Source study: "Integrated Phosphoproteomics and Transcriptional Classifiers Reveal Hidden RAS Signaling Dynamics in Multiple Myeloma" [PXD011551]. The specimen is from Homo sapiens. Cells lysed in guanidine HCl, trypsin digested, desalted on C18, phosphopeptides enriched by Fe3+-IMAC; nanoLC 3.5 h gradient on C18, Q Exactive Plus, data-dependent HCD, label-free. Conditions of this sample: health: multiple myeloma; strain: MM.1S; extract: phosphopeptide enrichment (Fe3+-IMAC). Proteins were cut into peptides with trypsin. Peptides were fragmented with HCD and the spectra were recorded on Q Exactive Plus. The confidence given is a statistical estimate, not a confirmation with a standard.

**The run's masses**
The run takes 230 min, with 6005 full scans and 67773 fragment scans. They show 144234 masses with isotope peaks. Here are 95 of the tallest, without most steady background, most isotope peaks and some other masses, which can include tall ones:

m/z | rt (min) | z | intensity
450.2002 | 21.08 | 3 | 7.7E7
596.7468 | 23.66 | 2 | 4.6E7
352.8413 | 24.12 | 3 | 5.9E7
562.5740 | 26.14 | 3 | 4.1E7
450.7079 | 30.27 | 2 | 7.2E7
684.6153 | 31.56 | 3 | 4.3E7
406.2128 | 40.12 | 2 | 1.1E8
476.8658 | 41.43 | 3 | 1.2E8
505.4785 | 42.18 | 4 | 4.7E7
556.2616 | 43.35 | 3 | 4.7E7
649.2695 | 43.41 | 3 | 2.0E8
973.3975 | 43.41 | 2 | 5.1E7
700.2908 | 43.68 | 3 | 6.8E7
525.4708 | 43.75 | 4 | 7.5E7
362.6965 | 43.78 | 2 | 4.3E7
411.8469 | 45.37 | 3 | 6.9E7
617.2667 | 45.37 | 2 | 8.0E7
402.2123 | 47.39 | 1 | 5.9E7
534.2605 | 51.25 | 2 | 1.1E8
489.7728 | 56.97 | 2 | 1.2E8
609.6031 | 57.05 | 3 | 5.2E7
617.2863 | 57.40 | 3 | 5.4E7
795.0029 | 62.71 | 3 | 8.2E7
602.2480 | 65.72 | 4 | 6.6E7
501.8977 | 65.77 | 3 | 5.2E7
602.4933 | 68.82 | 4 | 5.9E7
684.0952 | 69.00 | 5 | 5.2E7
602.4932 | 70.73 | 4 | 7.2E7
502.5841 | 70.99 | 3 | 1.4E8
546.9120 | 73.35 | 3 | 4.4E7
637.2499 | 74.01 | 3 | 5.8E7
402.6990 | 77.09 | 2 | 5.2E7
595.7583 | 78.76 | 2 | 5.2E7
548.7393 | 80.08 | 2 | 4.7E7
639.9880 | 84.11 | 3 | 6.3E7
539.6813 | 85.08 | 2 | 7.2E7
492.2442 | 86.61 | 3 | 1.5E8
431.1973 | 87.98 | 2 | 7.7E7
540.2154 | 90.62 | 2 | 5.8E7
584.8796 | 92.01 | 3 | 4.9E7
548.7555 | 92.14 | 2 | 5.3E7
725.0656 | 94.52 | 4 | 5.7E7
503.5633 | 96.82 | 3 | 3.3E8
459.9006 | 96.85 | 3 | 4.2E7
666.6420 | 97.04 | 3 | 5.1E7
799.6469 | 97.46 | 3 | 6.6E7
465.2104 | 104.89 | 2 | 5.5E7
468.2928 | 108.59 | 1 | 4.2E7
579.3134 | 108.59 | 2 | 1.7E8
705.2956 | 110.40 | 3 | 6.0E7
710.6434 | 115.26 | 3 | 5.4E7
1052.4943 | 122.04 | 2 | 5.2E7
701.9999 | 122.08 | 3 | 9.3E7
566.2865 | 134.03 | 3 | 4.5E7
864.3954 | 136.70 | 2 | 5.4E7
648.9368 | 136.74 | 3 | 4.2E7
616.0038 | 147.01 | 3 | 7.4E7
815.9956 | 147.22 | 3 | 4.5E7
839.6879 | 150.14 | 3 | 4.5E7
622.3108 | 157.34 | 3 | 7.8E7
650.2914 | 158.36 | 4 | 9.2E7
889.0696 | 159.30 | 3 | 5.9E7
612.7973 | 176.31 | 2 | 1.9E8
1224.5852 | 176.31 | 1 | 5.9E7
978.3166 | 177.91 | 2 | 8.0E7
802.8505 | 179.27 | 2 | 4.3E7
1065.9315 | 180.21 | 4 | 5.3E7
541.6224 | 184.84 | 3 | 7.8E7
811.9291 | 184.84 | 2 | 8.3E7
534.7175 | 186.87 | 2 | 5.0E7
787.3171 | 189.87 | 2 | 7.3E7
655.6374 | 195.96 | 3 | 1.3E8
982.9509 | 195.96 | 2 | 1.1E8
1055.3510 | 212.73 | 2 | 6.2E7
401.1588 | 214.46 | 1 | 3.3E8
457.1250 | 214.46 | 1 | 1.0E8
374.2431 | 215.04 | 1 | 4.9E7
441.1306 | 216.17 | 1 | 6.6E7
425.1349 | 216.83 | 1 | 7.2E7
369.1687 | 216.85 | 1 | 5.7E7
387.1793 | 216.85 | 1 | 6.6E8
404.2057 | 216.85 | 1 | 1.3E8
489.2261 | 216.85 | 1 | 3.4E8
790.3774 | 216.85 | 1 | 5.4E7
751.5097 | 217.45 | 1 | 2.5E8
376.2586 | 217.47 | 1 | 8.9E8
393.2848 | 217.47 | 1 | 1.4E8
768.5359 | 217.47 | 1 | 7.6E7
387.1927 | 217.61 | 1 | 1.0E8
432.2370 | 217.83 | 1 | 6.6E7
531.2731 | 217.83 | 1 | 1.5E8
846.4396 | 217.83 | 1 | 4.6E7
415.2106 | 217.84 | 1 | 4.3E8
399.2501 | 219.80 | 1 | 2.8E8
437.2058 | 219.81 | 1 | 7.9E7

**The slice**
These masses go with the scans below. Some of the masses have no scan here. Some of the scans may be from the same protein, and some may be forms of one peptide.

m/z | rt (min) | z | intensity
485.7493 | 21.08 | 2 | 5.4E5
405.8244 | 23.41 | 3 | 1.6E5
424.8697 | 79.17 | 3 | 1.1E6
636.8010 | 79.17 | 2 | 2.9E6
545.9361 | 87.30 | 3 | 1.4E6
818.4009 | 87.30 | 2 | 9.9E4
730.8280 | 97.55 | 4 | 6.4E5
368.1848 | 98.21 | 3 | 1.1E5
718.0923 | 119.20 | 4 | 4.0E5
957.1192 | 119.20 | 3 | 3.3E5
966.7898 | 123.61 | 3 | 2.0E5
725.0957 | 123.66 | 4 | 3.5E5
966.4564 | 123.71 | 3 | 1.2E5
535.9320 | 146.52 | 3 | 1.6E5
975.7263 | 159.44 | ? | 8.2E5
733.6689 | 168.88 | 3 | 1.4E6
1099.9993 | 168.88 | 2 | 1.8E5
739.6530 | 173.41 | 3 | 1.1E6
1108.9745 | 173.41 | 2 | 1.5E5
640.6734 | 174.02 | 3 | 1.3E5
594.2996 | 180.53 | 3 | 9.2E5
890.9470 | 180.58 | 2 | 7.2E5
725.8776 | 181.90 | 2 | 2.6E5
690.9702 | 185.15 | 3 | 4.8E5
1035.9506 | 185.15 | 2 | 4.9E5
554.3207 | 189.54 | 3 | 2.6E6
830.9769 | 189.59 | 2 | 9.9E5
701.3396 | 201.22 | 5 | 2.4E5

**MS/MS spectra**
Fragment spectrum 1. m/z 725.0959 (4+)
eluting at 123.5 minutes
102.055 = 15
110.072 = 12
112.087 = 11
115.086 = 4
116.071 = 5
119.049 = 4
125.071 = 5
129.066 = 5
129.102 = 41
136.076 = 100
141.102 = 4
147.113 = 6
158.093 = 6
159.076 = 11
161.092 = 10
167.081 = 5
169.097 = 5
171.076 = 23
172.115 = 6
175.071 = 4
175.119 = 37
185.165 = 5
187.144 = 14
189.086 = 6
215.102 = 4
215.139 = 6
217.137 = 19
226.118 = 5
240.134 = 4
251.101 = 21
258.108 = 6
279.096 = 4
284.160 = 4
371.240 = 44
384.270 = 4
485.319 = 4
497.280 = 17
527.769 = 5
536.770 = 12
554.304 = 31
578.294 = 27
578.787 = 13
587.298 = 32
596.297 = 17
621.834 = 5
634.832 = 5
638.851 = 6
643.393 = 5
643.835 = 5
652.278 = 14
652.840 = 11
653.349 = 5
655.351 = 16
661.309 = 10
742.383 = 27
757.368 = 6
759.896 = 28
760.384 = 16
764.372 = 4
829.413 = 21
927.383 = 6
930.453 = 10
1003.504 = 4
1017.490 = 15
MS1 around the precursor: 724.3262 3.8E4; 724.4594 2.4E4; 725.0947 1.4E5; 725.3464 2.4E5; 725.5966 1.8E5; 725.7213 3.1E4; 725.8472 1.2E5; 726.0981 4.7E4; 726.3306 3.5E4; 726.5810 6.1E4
What it could be:
1) RKVTGTEGSSSTLVDYTSTSSTGGS(ph)PVR: high
Assigned peaks: [(102.055, "E immonium"), (112.087, "R-NH3 immonium"), (136.076, "Y immonium"), (158.093, "y1-NH3"), (159.076, "internal-TG"), (161.092, "internal-ST-CO"), (171.076, "internal-ST-H2O"), (175.071, "internal-SS"), (175.119, "y1"), (187.144, "internal-TL-CO"), (189.086, "internal-ST"), (215.102, "internal-VD"), (215.139, "internal-TL"), (251.101, "internal-DY-CO"), (279.096, "internal-DY"), (371.240, "y3"), (384.270, "b3"), (485.319, "b4"), (497.280, "y5-H3PO4"), (536.770, "b11-H2O++"), (554.304, "y6-H3PO4"), (587.298, "b12-H2O++"), (596.297, "b12++"), (643.393, "b6"), (643.835, "b13-H2O++"), (652.278, "y6"), (652.840, "b13++"), (655.351, "y7-H3PO4"), (742.383, "y8-H3PO4"), (759.896, "b15++"), (829.413, "y9-H3PO4"), (927.383, "y9"), (930.453, "y10-H3PO4"), (1003.504, "b10"), (1017.490, "y11-H3PO4")]

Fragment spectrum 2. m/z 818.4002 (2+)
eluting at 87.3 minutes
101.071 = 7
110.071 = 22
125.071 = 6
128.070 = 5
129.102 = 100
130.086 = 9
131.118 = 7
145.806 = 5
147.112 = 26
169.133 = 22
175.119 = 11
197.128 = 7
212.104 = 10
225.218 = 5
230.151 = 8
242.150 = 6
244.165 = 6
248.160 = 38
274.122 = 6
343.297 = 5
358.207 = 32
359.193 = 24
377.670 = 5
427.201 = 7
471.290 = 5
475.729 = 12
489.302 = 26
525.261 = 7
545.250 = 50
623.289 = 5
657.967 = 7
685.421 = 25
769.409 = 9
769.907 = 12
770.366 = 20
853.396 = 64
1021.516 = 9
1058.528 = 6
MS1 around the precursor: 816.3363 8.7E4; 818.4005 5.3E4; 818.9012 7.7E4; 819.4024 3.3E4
What it could be:
1) IC(cam)RDPQT(ph)PVLQTK: high
Assigned peaks: [(101.071, "Q immonium"), (129.102, "y1-H2O"), (130.086, "y1-NH3"), (147.112, "y1"), (169.133, "internal-PV-CO"), (197.128, "internal-PV"), (230.151, "y2-H2O"), (242.150, "internal-LQ"), (248.160, "y2"), (274.122, "b2"), (358.207, "y3-H2O"), (359.193, "y3-NH3"), (427.201, "b7-H3PO4++"), (471.290, "y4-H2O"), (475.729, "b8-H3PO4++"), (489.302, "y4"), (525.261, "b9-H3PO4++"), (545.250, "b4"), (685.421, "y6"), (769.409, "precursor-H3PO4++"), (769.907, "precursor-H3PO4++ iso1"), (770.366, "b6"), (853.396, "b7-H3PO4")]

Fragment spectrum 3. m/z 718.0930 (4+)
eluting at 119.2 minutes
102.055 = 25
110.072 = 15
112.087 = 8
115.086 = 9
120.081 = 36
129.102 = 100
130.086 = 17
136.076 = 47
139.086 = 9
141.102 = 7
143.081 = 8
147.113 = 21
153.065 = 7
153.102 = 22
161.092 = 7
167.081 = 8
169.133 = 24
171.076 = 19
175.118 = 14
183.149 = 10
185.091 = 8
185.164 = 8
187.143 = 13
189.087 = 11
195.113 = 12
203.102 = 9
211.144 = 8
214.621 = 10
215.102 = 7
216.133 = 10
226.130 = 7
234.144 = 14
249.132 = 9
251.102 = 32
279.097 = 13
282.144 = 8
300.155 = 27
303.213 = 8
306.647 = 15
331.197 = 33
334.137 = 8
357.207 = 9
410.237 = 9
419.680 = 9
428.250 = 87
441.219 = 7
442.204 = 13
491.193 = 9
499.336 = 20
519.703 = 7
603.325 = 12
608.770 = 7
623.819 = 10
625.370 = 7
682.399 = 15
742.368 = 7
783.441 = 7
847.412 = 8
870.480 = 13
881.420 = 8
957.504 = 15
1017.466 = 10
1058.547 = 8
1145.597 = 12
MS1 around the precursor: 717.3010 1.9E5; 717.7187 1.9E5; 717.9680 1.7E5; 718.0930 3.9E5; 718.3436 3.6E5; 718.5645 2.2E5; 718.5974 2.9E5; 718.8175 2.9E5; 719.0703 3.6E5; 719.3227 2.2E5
What it could be:
1) KVTGTEGSSSTLVDYTSTSSTGGS(ph)PVRK: fairly high
Assigned peaks: [(102.055, "E immonium"), (112.087, "R-NH3 immonium"), (129.102, "y1-H2O"), (130.086, "y1-NH3"), (136.076, "Y immonium"), (147.113, "y1"), (211.144, "b2-NH3"), (300.155, "b6-NH3++"), (303.213, "y2"), (441.219, "y8++"), (499.336, "y4"), (623.819, "y13-H3PO4++"), (625.370, "y6-H3PO4"), (682.399, "y7-H3PO4"), (742.368, "b8-H2O"), (783.441, "y8-H3PO4"), (847.412, "b9"), (870.480, "y9-H3PO4"), (881.420, "y8"), (957.504, "y10-H3PO4"), (1058.547, "y11-H3PO4"), (1145.597, "y12-H3PO4")]

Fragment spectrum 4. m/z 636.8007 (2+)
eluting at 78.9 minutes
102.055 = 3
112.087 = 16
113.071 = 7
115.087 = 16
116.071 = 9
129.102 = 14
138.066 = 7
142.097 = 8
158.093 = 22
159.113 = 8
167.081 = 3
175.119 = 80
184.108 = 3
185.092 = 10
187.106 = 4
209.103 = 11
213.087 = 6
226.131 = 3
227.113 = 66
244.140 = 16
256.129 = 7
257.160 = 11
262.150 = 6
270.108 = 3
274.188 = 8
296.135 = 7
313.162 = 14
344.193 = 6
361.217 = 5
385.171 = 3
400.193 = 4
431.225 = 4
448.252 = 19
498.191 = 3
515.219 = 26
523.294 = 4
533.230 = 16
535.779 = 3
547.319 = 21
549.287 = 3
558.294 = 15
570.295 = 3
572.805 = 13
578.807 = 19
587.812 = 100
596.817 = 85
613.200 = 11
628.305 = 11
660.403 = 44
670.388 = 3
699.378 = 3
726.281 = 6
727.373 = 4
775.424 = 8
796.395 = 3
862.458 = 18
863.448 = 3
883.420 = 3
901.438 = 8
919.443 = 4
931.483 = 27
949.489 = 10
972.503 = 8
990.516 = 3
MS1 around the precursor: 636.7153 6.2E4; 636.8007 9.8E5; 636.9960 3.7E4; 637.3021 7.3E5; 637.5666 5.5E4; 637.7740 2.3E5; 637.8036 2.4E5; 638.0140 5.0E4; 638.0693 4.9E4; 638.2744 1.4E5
What it could be:
1) SRS(ph)SDIVSSVR: high
Assigned peaks: [(112.087, "R-NH3 immonium"), (158.093, "y1-NH3"), (159.113, "internal-VS-CO"), (175.119, "y1"), (187.106, "internal-VS"), (226.131, "b2-H2O"), (227.113, "b2-NH3"), (244.140, "b2"), (257.160, "y2-NH3"), (274.188, "y2"), (313.162, "b3-H3PO4"), (344.193, "y3-NH3"), (361.217, "y3"), (400.193, "b4-H3PO4"), (431.225, "y4-NH3"), (448.252, "y4"), (515.219, "b5-H3PO4"), (547.319, "y5"), (587.812, "precursor-H3PO4++"), (613.200, "b5"), (628.305, "b6-H3PO4"), (660.403, "y6"), (726.281, "b6"), (727.373, "b7-H3PO4"), (775.424, "y7"), (862.458, "y8"), (901.438, "b9-H3PO4"), (931.483, "y9-H3PO4")]

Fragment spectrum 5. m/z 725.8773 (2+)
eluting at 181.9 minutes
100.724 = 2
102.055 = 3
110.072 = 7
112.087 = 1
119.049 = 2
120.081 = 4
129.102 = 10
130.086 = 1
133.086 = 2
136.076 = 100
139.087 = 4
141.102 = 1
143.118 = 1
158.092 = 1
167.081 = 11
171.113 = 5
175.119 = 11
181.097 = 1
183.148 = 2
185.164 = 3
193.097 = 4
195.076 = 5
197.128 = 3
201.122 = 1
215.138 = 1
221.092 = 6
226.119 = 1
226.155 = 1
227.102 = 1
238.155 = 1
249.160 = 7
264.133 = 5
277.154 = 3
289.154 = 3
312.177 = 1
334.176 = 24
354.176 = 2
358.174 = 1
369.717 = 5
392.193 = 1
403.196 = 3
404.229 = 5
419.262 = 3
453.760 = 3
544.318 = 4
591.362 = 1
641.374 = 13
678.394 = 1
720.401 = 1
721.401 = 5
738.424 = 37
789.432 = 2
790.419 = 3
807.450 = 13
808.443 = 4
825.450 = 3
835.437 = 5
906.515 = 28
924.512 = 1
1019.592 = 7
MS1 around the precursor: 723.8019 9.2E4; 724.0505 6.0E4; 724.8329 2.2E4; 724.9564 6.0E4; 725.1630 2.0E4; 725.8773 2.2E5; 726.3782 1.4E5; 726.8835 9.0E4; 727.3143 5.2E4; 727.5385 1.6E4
What it could be:
1) LGYLVS(ph)PPQQIR: high
Assigned peaks: [(112.087, "R-NH3 immonium"), (136.076, "Y immonium"), (143.118, "a2"), (158.092, "y1-NH3"), (171.113, "b2"), (175.119, "y1"), (193.097, "internal-GY-CO"), (221.092, "internal-GY"), (226.119, "internal-PQ"), (249.160, "internal-YL-CO"), (277.154, "internal-YL"), (334.176, "b3"), (354.176, "internal-PQQ"), (369.717, "y6++"), (404.229, "y7-H3PO4++"), (453.760, "y8-H3PO4++"), (544.318, "y4"), (641.374, "y5"), (721.401, "y6-NH3"), (738.424, "y6"), (807.450, "y7-H3PO4"), (906.515, "y8-H3PO4"), (1019.592, "y9-H3PO4")]

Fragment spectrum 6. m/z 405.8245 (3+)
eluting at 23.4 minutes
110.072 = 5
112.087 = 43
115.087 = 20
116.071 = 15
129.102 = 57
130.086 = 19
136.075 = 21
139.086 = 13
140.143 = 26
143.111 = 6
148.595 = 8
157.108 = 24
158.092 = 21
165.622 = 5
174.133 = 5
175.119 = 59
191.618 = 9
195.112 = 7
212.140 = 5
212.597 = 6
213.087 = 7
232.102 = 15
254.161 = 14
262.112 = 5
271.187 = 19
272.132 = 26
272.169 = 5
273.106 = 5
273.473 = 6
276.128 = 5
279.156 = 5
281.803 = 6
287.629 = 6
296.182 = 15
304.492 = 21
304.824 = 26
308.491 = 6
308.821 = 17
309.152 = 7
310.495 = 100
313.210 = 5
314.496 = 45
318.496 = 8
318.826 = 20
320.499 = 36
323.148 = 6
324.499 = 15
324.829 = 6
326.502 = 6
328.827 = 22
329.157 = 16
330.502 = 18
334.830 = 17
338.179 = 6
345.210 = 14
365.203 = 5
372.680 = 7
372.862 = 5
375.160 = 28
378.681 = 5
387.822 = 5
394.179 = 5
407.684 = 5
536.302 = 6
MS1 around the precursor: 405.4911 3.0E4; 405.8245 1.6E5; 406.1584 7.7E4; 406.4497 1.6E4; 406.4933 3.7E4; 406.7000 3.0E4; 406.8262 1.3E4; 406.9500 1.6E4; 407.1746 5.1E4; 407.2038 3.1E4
What it could be: unassigned

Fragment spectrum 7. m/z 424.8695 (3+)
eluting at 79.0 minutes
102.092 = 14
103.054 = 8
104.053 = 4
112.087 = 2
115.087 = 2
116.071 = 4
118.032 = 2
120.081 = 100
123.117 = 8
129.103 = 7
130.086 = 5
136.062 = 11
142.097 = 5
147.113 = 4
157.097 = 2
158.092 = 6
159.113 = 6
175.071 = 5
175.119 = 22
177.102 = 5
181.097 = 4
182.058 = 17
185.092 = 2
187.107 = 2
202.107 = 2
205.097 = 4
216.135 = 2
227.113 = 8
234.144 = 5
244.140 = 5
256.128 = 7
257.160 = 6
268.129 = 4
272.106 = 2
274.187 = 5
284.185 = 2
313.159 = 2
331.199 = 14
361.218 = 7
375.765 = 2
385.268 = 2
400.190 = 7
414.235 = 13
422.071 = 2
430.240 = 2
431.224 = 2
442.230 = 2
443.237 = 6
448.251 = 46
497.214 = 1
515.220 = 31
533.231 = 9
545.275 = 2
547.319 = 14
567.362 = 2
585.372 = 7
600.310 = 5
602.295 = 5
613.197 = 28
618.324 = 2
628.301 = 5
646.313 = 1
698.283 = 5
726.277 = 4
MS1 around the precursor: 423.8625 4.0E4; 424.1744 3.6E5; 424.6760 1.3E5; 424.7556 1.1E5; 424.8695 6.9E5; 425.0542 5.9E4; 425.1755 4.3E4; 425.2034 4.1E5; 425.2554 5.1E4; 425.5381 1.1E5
Same neutral mass as scan 4, in a different charge state and at about the same time. Recurring here: scan 4's b2, b5, b6, y1, y2, y3, y4 and y5.
What it could be:
1) SRS(ph)SDIVSSVR: medium
2) SRSS(ph)DIVSSVR: very low
The peaks do not settle the modification site.
Assigned peaks (top candidate): [(112.087, "R-NH3 immonium"), (158.092, "y1-NH3"), (175.119, "y1"), (227.113, "b2-NH3"), (244.140, "b2"), (257.160, "y2-NH3"), (274.187, "y2"), (313.159, "b3-H3PO4"), (361.218, "y3"), (400.190, "b4-H3PO4"), (430.240, "y4-H2O"), (431.224, "y4-NH3"), (448.251, "y4"), (515.220, "b5-H3PO4"), (547.319, "y5"), (613.197, "b5"), (628.301, "b6-H3PO4"), (698.283, "a6"), (726.277, "b6")]

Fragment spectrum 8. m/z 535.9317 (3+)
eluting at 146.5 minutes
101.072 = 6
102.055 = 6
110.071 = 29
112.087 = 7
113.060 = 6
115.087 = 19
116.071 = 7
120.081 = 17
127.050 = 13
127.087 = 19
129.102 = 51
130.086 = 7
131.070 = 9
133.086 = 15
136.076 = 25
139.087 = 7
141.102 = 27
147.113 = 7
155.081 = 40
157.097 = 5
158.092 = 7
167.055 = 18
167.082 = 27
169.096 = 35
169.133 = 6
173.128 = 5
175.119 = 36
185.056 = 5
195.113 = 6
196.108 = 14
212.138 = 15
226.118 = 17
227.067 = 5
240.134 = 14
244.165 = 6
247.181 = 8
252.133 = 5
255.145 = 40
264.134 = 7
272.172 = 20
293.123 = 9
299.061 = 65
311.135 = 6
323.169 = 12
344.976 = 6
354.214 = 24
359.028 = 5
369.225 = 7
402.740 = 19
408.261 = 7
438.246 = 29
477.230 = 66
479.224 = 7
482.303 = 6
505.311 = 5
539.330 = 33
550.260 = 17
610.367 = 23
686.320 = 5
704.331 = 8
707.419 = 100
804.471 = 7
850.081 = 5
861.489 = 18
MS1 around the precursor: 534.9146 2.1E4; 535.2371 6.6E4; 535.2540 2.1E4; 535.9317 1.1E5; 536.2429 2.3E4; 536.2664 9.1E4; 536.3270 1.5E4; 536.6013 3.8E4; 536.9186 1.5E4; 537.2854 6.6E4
What it could be:
1) GS(ph)PSPAAPGPPAGPLPR: medium
2) GSPS(ph)PAAPGPPAGPLPR: very low
The peaks do not settle the modification site.
Assigned peaks (top candidate): [(112.087, "R-NH3 immonium"), (127.050, "b2-H3PO4"), (158.092, "y1-NH3"), (175.119, "y1"), (226.118, "internal-APG"), (240.134, "internal-PAA"), (252.133, "internal-PGP"), (255.145, "y2-NH3"), (272.172, "y2"), (311.135, "b4-H3PO4"), (323.169, "internal-APGP"), (354.214, "y7++"), (402.740, "y8++"), (479.224, "b6-H3PO4"), (482.303, "y4"), (539.330, "y5"), (550.260, "b7-H3PO4"), (610.367, "y6"), (704.331, "b9-H3PO4"), (707.419, "y7"), (804.471, "y8"), (861.489, "y9")]

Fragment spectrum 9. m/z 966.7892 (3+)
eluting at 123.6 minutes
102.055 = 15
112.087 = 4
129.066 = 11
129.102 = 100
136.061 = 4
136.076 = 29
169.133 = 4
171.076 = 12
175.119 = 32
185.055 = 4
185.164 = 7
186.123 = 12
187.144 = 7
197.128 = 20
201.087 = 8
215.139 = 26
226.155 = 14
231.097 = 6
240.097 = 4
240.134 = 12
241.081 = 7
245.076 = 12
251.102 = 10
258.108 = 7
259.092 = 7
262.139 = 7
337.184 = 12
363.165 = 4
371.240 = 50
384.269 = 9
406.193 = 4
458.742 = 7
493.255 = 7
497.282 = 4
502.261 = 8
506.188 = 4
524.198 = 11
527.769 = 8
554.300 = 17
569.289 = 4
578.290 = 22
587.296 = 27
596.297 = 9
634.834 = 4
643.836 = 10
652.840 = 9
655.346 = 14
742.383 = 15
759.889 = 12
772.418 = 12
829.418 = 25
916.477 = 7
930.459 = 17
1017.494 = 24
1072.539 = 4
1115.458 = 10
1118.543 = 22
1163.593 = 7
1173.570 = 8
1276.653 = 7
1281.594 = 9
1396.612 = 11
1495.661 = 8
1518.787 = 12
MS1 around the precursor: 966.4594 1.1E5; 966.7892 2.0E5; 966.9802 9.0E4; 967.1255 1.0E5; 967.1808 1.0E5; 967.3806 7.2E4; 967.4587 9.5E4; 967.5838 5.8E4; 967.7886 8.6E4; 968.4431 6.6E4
What it could be:
1) RKVTGTEGSSSTLVDYTSTSSTGGS(ph)PVR isolated at M+1: high
Assigned peaks: [(102.055, "E immonium"), (112.087, "R-NH3 immonium"), (136.076, "Y immonium"), (169.133, "internal-PV-CO"), (175.119, "y1"), (186.123, "y3++"), (187.144, "internal-TL-CO"), (197.128, "internal-PV"), (215.139, "internal-TL"), (231.097, "internal-TE"), (371.240, "y3"), (384.269, "b3"), (458.742, "b9++"), (493.255, "b10-H2O++"), (497.282, "y5-H3PO4"), (502.261, "b10++"), (554.300, "y6-H3PO4"), (587.296, "b12-H2O++"), (596.297, "b12++"), (643.836, "b13-H2O++"), (652.840, "b13++"), (655.346, "y7-H3PO4"), (742.383, "y8-H3PO4"), (759.889, "b15++"), (772.418, "b7"), (829.418, "y9-H3PO4"), (916.477, "b9"), (930.459, "y10-H3PO4"), (1017.494, "y11-H3PO4"), (1072.539, "b11-H2O"), (1115.458, "y11"), (1118.543, "y12-H3PO4"), (1173.570, "b12-H2O"), (1281.594, "y13-H3PO4"), (1396.612, "y14-H3PO4"), (1518.787, "b15")]

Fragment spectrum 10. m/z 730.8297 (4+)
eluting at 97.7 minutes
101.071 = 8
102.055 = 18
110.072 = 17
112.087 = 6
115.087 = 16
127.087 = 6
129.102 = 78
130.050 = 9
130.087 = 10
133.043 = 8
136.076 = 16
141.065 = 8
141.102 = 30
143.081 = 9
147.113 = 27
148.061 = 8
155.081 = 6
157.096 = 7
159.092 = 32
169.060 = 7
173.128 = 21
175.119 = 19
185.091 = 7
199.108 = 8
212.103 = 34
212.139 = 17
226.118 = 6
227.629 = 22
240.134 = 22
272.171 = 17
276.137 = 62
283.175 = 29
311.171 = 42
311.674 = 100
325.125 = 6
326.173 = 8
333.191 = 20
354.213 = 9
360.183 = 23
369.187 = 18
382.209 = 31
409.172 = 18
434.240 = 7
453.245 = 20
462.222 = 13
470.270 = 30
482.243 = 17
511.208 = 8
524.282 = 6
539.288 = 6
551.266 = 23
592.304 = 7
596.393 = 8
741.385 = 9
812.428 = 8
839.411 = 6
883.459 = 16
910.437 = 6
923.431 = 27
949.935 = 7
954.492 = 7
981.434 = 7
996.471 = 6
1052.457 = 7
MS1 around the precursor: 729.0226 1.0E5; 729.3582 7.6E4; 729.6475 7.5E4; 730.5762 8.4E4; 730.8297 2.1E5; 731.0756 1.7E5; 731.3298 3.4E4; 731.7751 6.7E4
What it could be:
1) SRTHS(ph)VSADPSC(cam)RPGPGSQGPESATWK isolated at M+1: medium
2) S(ph)RTHSVSADPSC(cam)RPGPGSQGPESATWK isolated at M+1: very low
The peaks do not settle the modification site.
Assigned peaks (top candidate): [(101.071, "Q immonium"), (102.055, "E immonium"), (110.072, "H immonium"), (112.087, "R-NH3 immonium"), (129.102, "y1-H2O"), (130.087, "y1-NH3"), (133.043, "C(cam) immonium"), (147.113, "y1"), (159.092, "W immonium"), (212.103, "internal-GPG"), (276.137, "b5-H3PO4++"), (325.125, "b5++"), (333.191, "y2"), (369.187, "b7-H3PO4++"), (409.172, "b7-H2O++"), (434.240, "y3"), (462.222, "b9-H3PO4++"), (482.243, "b4"), (511.208, "b9++"), (551.266, "b5-H3PO4"), (592.304, "y5"), (923.431, "b9-H3PO4"), (949.935, "y18++")]

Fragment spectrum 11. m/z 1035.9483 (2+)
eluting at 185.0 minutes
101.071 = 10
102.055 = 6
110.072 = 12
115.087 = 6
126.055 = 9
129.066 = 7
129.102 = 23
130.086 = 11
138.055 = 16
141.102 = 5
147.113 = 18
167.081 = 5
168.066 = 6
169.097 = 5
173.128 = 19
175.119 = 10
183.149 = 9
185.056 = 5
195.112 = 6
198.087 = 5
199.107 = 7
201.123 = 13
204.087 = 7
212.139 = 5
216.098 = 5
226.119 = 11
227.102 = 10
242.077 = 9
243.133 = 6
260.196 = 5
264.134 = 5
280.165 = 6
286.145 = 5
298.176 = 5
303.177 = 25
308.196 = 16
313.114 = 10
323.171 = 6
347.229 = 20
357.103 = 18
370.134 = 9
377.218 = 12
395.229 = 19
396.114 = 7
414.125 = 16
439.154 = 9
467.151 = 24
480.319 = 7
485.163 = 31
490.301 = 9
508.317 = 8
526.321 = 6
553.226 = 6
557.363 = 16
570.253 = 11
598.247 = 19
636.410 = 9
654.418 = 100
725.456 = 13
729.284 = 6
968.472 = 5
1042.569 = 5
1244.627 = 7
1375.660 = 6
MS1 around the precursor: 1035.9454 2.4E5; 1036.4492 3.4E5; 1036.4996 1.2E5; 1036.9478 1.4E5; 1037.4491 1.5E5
What it could be:
1) AGS(ph)DGDIMDSSTEAPPISIK: high
Assigned peaks: [(101.071, "a2"), (102.055, "E immonium"), (129.066, "b2"), (129.102, "y1-H2O"), (130.086, "y1-NH3"), (141.102, "internal-AP-CO"), (147.113, "y1"), (169.097, "internal-AP"), (173.128, "internal-IS-CO"), (195.112, "internal-PP"), (198.087, "b3-H3PO4"), (201.123, "internal-IS"), (260.196, "y2"), (280.165, "internal-PIS-H2O"), (298.176, "internal-PIS"), (308.196, "internal-PPI"), (313.114, "b4-H3PO4"), (347.229, "y3"), (370.134, "b5-H3PO4"), (395.229, "internal-PPIS"), (485.163, "b6-H3PO4"), (557.363, "y5"), (598.247, "b7-H3PO4"), (636.410, "y6-H2O"), (654.418, "y6"), (725.456, "y7"), (729.284, "b8-H3PO4"), (1042.569, "y10"), (1244.627, "y12"), (1375.660, "y13")]

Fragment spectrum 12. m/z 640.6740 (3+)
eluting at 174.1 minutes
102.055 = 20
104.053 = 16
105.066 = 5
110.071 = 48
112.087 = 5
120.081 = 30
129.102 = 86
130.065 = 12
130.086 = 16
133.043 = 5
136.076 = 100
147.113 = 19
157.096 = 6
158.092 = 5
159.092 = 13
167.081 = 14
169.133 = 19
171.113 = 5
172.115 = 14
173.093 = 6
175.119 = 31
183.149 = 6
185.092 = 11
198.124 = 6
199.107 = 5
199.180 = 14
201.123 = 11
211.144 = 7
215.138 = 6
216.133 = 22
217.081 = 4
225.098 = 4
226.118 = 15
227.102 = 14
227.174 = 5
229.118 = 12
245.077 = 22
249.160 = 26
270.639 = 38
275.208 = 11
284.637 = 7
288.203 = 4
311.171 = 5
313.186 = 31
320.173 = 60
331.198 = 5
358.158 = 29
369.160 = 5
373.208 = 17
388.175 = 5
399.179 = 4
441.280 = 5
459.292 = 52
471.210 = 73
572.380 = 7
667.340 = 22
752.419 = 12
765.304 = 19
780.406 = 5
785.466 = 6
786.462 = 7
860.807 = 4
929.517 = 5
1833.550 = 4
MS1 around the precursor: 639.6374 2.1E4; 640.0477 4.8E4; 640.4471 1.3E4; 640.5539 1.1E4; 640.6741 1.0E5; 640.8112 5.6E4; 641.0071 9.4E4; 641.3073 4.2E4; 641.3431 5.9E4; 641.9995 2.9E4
What it could be:
1) RC(cam)AT(ph)PVIIDEILPSKK: high
Assigned peaks: [(102.055, "E immonium"), (112.087, "R-NH3 immonium"), (129.102, "y1-H2O"), (130.086, "y1-NH3"), (133.043, "C(cam) immonium"), (147.113, "y1"), (275.208, "y2"), (284.637, "b5-H3PO4++"), (313.186, "internal-PSK"), (358.158, "internal-IDE"), (388.175, "b3"), (441.280, "y4-H2O"), (459.292, "y4"), (471.210, "b4-H3PO4"), (572.380, "y5"), (667.340, "b6-H3PO4"), (765.304, "b6"), (780.406, "b7-H3PO4"), (929.517, "y8")]

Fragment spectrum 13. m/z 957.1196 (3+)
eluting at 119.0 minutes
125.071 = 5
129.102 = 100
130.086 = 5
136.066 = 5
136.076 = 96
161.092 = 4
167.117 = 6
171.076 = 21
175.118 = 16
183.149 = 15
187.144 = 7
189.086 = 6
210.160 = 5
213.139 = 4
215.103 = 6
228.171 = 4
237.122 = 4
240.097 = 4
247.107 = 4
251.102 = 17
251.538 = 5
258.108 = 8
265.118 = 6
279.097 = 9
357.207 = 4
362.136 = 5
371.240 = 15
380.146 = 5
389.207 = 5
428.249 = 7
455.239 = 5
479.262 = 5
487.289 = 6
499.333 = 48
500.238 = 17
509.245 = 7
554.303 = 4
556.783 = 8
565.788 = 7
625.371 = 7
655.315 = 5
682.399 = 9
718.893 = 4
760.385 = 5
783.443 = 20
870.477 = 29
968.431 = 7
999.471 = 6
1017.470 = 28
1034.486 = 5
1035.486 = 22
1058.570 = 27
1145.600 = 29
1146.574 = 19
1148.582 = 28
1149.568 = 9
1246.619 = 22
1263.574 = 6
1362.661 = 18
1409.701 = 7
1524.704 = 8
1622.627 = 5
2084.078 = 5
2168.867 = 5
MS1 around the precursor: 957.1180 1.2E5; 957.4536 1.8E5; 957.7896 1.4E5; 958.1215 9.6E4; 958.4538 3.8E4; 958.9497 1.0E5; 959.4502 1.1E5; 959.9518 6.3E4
What it could be:
1) KVTGTEGSSSTLVDYTSTSSTGGS(ph)PVRK: high
Assigned peaks: [(129.102, "y1-H2O"), (130.086, "y1-NH3"), (136.076, "Y immonium"), (161.092, "internal-ST-CO"), (171.076, "internal-ST-H2O"), (189.086, "internal-ST"), (210.160, "b2-H2O"), (215.103, "internal-VD"), (228.171, "b2"), (237.122, "internal-YT-CO"), (247.107, "internal-YT-H2O"), (251.102, "internal-DY-CO"), (265.118, "internal-YT"), (279.097, "internal-DY"), (362.136, "internal-DYT-H2O"), (380.146, "internal-DYT"), (479.262, "y10-H3PO4++"), (487.289, "b5"), (499.333, "y4"), (509.245, "b11-H2O++"), (565.788, "b12-H2O++"), (625.371, "y6-H3PO4"), (682.399, "y7-H3PO4"), (760.385, "b8"), (783.443, "y8-H3PO4"), (870.477, "y9-H3PO4"), (1017.470, "b11-H2O"), (1035.486, "b11"), (1058.570, "y11-H3PO4"), (1145.600, "y12-H3PO4"), (1148.582, "b12"), (1246.619, "y13-H3PO4"), (1362.661, "b14"), (1409.701, "y14-H3PO4"), (1524.704, "y15-H3PO4")]

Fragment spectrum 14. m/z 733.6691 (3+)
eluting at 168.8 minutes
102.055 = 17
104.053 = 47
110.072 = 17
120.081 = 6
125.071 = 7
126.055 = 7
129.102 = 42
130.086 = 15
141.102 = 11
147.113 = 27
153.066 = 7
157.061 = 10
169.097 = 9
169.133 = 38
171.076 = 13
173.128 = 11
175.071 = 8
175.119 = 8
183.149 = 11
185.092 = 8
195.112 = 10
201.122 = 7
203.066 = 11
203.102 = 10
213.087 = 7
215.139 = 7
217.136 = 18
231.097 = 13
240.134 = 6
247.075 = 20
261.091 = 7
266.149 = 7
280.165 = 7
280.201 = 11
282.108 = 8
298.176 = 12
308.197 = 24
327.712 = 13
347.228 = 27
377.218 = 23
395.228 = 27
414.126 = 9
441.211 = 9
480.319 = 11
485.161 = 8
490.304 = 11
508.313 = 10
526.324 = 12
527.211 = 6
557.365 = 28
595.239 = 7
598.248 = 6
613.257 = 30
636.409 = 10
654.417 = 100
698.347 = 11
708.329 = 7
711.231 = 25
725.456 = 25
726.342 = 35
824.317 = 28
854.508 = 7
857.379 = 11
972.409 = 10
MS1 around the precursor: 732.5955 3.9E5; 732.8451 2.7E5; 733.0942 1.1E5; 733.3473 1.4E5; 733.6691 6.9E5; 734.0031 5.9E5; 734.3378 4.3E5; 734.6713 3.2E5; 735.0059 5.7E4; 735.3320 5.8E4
Against scan 11, this peptide measures about 128.10 Da heavier. Recurring here: that scan's y1, y3, y5, y6 and y7.
What it could be:
1) KAGS(ph)DGDIMDSSTEAPPISIK: high
Assigned peaks: [(102.055, "E immonium"), (104.053, "M immonium"), (120.081, "b3-H2O++"), (129.102, "y1-H2O"), (130.086, "y1-NH3"), (141.102, "internal-AP-CO"), (147.113, "y1"), (157.061, "internal-SS-H2O"), (169.097, "internal-AP"), (173.128, "internal-IS-CO"), (175.071, "internal-SS"), (195.112, "internal-PP"), (201.122, "internal-IS"), (203.066, "internal-DS"), (203.102, "internal-TE-CO"), (213.087, "internal-TE-H2O"), (231.097, "internal-TE"), (240.134, "b3-NH3"), (247.075, "internal-MD"), (261.091, "b5-H2O++"), (266.149, "internal-APP"), (280.165, "internal-PIS-H2O"), (298.176, "internal-PIS"), (308.197, "internal-PPI"), (327.712, "y6++"), (347.228, "y3"), (395.228, "internal-PPIS"), (441.211, "b5-H3PO4"), (508.313, "internal-PPISI"), (557.365, "y5"), (613.257, "b7-H3PO4"), (636.409, "y6-H2O"), (654.417, "y6"), (711.231, "b7"), (725.456, "y7"), (726.342, "b8-H3PO4"), (824.317, "b8"), (857.379, "b9-H3PO4"), (972.409, "b10-H3PO4")]

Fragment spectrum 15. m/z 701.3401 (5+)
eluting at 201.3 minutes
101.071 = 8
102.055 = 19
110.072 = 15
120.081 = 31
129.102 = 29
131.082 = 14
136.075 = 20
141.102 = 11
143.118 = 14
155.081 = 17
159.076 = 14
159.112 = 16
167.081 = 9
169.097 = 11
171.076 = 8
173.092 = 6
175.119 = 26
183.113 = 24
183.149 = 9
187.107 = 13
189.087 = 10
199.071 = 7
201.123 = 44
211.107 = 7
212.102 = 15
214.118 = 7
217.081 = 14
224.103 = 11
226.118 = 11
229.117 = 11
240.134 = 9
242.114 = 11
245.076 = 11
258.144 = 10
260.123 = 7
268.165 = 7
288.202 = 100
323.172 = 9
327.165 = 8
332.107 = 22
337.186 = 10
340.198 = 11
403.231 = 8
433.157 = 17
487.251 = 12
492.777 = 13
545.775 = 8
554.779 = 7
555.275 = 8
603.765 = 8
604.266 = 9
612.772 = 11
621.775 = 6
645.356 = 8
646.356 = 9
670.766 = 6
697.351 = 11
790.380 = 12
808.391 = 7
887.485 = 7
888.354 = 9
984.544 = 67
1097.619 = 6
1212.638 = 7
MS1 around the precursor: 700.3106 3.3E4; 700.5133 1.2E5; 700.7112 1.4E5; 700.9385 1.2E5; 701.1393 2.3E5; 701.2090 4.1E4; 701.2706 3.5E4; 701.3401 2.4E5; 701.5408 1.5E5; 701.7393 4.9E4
What it could be:
1) EVSSRPST(ph)PGLSVVS(ph)GISATSEDIPNKIEDLR isolated at M+2: very low
2) EVSSRPST(ph)PGLS(ph)VVSGISATSEDIPNKIEDLR isolated at M+2: very low
3) EVSSRPST(ph)PGLSVVSGIS(ph)ATSEDIPNKIEDLR isolated at M+2: very low
4) EVSSRPS(ph)T(ph)PGLSVVSGISATSEDIPNKIEDLR isolated at M+2: very low
The peaks do not settle the modification site.
Assigned peaks (top candidate): [(102.055, "a1"), (175.119, "y1"), (201.123, "a2"), (211.107, "b2-H2O"), (229.117, "b2"), (240.134, "internal-GLS-H2O"), (242.114, "internal-SAT-H2O"), (258.144, "internal-GLS"), (260.123, "internal-SAT"), (268.165, "internal-PGL"), (288.202, "y2"), (332.107, "internal-SED"), (340.198, "internal-PNK"), (403.231, "y3"), (433.157, "internal-TSED"), (492.777, "y8++"), (645.356, "y5"), (646.356, "y5 iso1"), (697.351, "internal-PNKIED"), (808.391, "y22+++"), (887.485, "y7"), (984.544, "y8"), (1097.619, "y9"), (1212.638, "y10")]

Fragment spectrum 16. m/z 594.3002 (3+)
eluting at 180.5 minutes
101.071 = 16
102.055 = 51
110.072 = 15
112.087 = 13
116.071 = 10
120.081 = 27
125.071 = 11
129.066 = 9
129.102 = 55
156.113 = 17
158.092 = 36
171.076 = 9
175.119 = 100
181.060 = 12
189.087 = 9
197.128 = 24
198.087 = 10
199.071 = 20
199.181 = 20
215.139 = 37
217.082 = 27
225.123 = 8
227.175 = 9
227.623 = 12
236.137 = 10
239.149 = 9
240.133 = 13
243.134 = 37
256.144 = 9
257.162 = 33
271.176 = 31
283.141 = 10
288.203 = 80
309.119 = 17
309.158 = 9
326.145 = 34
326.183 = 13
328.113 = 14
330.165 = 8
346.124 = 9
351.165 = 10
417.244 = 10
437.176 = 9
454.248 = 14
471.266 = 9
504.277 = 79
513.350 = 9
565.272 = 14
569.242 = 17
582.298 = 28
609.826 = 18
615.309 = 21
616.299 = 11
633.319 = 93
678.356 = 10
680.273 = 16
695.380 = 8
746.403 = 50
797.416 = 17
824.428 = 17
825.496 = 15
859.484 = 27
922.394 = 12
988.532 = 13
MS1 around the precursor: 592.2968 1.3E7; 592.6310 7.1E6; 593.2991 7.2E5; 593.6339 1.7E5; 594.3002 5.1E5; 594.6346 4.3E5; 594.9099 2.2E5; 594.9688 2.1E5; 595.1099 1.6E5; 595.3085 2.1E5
What it could be:
1) KQS(ph)QQLELLESELR: high
Assigned peaks: [(101.071, "Q immonium"), (102.055, "E immonium"), (112.087, "R-NH3 immonium"), (120.081, "b2-H2O++"), (158.092, "y1-NH3"), (175.119, "y1"), (189.087, "internal-ES-CO"), (199.071, "internal-ES-H2O"), (199.181, "internal-LL-CO"), (215.139, "internal-LE-CO"), (217.082, "internal-ES"), (225.123, "internal-LE-H2O"), (227.175, "internal-LL"), (227.623, "b4-H3PO4++"), (239.149, "b2-H2O"), (240.133, "b2-NH3"), (243.134, "internal-LE"), (257.162, "b2"), (271.176, "y2-NH3"), (288.203, "y2"), (326.183, "b3-H3PO4"), (328.113, "internal-ESE-H2O"), (330.165, "internal-LES"), (346.124, "internal-ESE"), (417.244, "y3"), (454.248, "b4-H3PO4"), (504.277, "y4"), (582.298, "b5-H3PO4"), (615.309, "y5-H2O"), (616.299, "y5-NH3"), (633.319, "y5"), (680.273, "b5"), (695.380, "b6-H3PO4"), (746.403, "y6"), (824.428, "b7-H3PO4"), (859.484, "y7"), (922.394, "b7"), (988.532, "y8")]

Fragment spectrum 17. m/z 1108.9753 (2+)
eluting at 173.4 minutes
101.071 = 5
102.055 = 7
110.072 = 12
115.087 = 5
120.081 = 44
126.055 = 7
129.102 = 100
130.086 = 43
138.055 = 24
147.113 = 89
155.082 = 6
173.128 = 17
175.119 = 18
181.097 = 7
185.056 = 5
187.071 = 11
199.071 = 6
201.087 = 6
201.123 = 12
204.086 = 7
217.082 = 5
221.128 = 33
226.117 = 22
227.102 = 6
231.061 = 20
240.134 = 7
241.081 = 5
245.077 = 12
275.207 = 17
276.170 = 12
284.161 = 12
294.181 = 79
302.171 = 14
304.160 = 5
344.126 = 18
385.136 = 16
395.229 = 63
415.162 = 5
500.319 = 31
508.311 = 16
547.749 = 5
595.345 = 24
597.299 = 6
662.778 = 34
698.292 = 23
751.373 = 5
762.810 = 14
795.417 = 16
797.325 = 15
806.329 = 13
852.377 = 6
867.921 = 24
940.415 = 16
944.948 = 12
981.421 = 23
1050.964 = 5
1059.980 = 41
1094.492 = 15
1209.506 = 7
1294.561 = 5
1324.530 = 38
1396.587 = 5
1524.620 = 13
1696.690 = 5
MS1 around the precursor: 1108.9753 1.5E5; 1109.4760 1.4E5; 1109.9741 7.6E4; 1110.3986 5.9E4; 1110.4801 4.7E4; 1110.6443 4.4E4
What it could be:
1) DDAT(ph)PVRDEPMDAESITFK: high
Assigned peaks: [(102.055, "E immonium"), (120.081, "F immonium"), (129.102, "y1-H2O"), (130.086, "y1-NH3"), (147.113, "y1"), (173.128, "internal-SI-CO"), (187.071, "internal-DA"), (199.071, "internal-ES-H2O"), (201.087, "internal-AE"), (201.123, "internal-SI"), (217.082, "internal-ES"), (227.102, "internal-EP"), (231.061, "b2"), (245.077, "internal-DE"), (276.170, "y2-H2O"), (284.161, "internal-SIT-H2O"), (294.181, "y2"), (302.171, "internal-SIT"), (344.126, "internal-PMD"), (385.136, "b4-H3PO4"), (395.229, "y3"), (415.162, "internal-PMDA"), (508.311, "y4"), (595.345, "y5"), (597.299, "internal-PVRDE"), (662.778, "b12-H3PO4++"), (698.292, "b13-H3PO4++"), (762.810, "b14-H3PO4++"), (795.417, "y7"), (806.329, "b15-H3PO4++"), (852.377, "b8-H3PO4"), (867.921, "y15++"), (981.421, "b9-H3PO4"), (1059.980, "precursor-H3PO4++"), (1524.620, "b14-H3PO4")]

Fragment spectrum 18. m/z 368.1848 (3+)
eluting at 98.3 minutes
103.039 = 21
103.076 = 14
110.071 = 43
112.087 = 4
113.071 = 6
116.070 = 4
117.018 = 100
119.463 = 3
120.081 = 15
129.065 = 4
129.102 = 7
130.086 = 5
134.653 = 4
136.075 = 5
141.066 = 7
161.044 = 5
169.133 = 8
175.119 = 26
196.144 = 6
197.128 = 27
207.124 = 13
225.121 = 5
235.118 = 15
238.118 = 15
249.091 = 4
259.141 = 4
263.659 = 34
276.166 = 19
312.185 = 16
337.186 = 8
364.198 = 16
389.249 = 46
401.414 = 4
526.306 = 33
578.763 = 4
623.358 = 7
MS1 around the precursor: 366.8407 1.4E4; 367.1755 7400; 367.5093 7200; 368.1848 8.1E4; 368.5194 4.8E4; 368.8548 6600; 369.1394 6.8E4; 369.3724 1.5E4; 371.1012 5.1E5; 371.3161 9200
What it could be:
1) QLS(ph)APHITR: high
Assigned peaks: [(110.071, "H immonium"), (112.087, "R-NH3 immonium"), (175.119, "y1"), (207.124, "internal-PH-CO"), (225.121, "b2-NH3"), (235.118, "internal-PH"), (259.141, "y2-NH3"), (263.659, "y4++"), (276.166, "y2"), (312.185, "y5++"), (389.249, "y3"), (526.306, "y4"), (623.358, "y5")]

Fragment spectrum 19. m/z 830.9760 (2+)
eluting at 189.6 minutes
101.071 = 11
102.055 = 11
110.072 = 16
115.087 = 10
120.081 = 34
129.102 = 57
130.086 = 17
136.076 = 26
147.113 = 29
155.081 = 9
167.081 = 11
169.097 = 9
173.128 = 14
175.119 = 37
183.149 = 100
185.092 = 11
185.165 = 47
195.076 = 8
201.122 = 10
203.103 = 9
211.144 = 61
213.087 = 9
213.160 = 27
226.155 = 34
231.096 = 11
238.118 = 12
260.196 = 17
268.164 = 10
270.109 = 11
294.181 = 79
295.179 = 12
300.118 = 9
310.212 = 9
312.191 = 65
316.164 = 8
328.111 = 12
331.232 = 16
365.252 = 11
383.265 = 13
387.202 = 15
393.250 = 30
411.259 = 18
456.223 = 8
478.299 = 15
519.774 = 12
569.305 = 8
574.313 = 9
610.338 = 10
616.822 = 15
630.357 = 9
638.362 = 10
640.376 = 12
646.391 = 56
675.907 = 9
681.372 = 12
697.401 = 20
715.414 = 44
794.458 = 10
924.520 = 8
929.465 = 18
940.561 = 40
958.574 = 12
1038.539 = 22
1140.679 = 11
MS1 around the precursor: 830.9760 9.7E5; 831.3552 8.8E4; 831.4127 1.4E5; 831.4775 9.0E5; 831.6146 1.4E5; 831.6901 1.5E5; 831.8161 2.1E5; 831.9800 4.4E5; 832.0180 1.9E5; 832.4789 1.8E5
What it could be:
1) VLPITVPKS(ph)PAFALK: high
Assigned peaks: [(120.081, "F immonium"), (129.102, "y1-H2O"), (130.086, "y1-NH3"), (147.113, "y1"), (185.165, "a2"), (213.160, "b2"), (260.196, "y2"), (294.181, "internal-PIT-H2O"), (310.212, "b3"), (312.191, "internal-PIT"), (316.164, "internal-PAF"), (331.232, "y3"), (387.202, "internal-PAFA"), (411.259, "internal-PITV"), (478.299, "y4"), (519.774, "y9++"), (569.305, "y10++"), (646.391, "y6"), (675.907, "y13-H3PO4++"), (715.414, "y7-H3PO4"), (940.561, "y9-H3PO4"), (1038.539, "y9"), (1140.679, "y11-H3PO4")]

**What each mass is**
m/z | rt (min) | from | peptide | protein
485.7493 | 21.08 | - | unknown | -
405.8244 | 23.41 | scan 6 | unknown | -
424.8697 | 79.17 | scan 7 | SRS(ph)SDIVSSVR (site uncertain) | GAPVD1
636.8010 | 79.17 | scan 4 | SRS(ph)SDIVSSVR | GAPVD1
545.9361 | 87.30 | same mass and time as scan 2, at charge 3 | IC(cam)RDPQT(ph)PVLQTK | TPX2
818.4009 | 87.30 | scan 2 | IC(cam)RDPQT(ph)PVLQTK | TPX2
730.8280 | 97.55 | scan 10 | SRTHS(ph)VSADPSC(cam)RPGPGSQGPESATWK isolated at M+1 (uncertain) | CARMIL2, if the peptide is right
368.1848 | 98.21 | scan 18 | QLS(ph)APHITR | FAM83G
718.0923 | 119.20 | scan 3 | KVTGTEGSSSTLVDYTSTSSTGGS(ph)PVRK | RBBP6
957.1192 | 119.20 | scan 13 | KVTGTEGSSSTLVDYTSTSSTGGS(ph)PVRK | RBBP6
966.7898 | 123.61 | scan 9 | RKVTGTEGSSSTLVDYTSTSSTGGS(ph)PVR isolated at M+1 | RBBP6
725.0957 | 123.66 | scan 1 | RKVTGTEGSSSTLVDYTSTSSTGGS(ph)PVR | RBBP6
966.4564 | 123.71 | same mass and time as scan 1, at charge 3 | RKVTGTEGSSSTLVDYTSTSSTGGS(ph)PVR | RBBP6
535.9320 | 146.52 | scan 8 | GS(ph)PSPAAPGPPAGPLPR (site uncertain) | CARMIL2
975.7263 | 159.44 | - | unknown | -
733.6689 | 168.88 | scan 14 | KAGS(ph)DGDIMDSSTEAPPISIK | CARMIL2
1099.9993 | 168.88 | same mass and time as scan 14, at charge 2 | KAGS(ph)DGDIMDSSTEAPPISIK | CARMIL2
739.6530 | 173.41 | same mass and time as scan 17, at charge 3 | DDAT(ph)PVRDEPMDAESITFK | RBBP6
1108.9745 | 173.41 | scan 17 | DDAT(ph)PVRDEPMDAESITFK | RBBP6
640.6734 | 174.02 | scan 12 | RC(cam)AT(ph)PVIIDEILPSKK | TPX2
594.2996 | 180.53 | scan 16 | KQS(ph)QQLELLESELR | PLXNC1
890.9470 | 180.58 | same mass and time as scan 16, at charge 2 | KQS(ph)QQLELLESELR | PLXNC1
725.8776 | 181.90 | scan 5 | LGYLVS(ph)PPQQIR | RBBP6
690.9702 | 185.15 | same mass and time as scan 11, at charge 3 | AGS(ph)DGDIMDSSTEAPPISIK | CARMIL2
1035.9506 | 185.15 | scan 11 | AGS(ph)DGDIMDSSTEAPPISIK | CARMIL2
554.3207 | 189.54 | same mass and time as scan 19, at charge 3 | VLPITVPKS(ph)PAFALK | TPX2
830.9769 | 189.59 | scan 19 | VLPITVPKS(ph)PAFALK | TPX2
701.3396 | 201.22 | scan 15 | EVSSRPST(ph)PGLSVVS(ph)GISATSEDIPNKIEDLR isolated at M+2 (only a guess) | GAPVD1, if the peptide is right

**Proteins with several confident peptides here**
- Scans 1, 3, 5, 9, 13 and 17: 4 peptides of E3 ubiquitin-protein ligase RBBP6 (RBBP6, Q7Z6E9). These scans cover residues 511-522, 981-999 and 1253-1281 of its 1792 residues.
- Scans 2, 12 and 19: 3 peptides of Targeting protein for Xklp2 (TPX2, Q9ULW0). These scans cover residues 144-159, 363-375 and 478-492 of its 747 residues.
- Scans 8, 11 and 14: 3 peptides of Capping protein, Arp2/3 and myosin-I linker protein 2 (CARMIL2, Q6F5E8). These scans cover residues 990-1006 and 1243-1263 of its 1435 residues. Scan 10 may belong here too.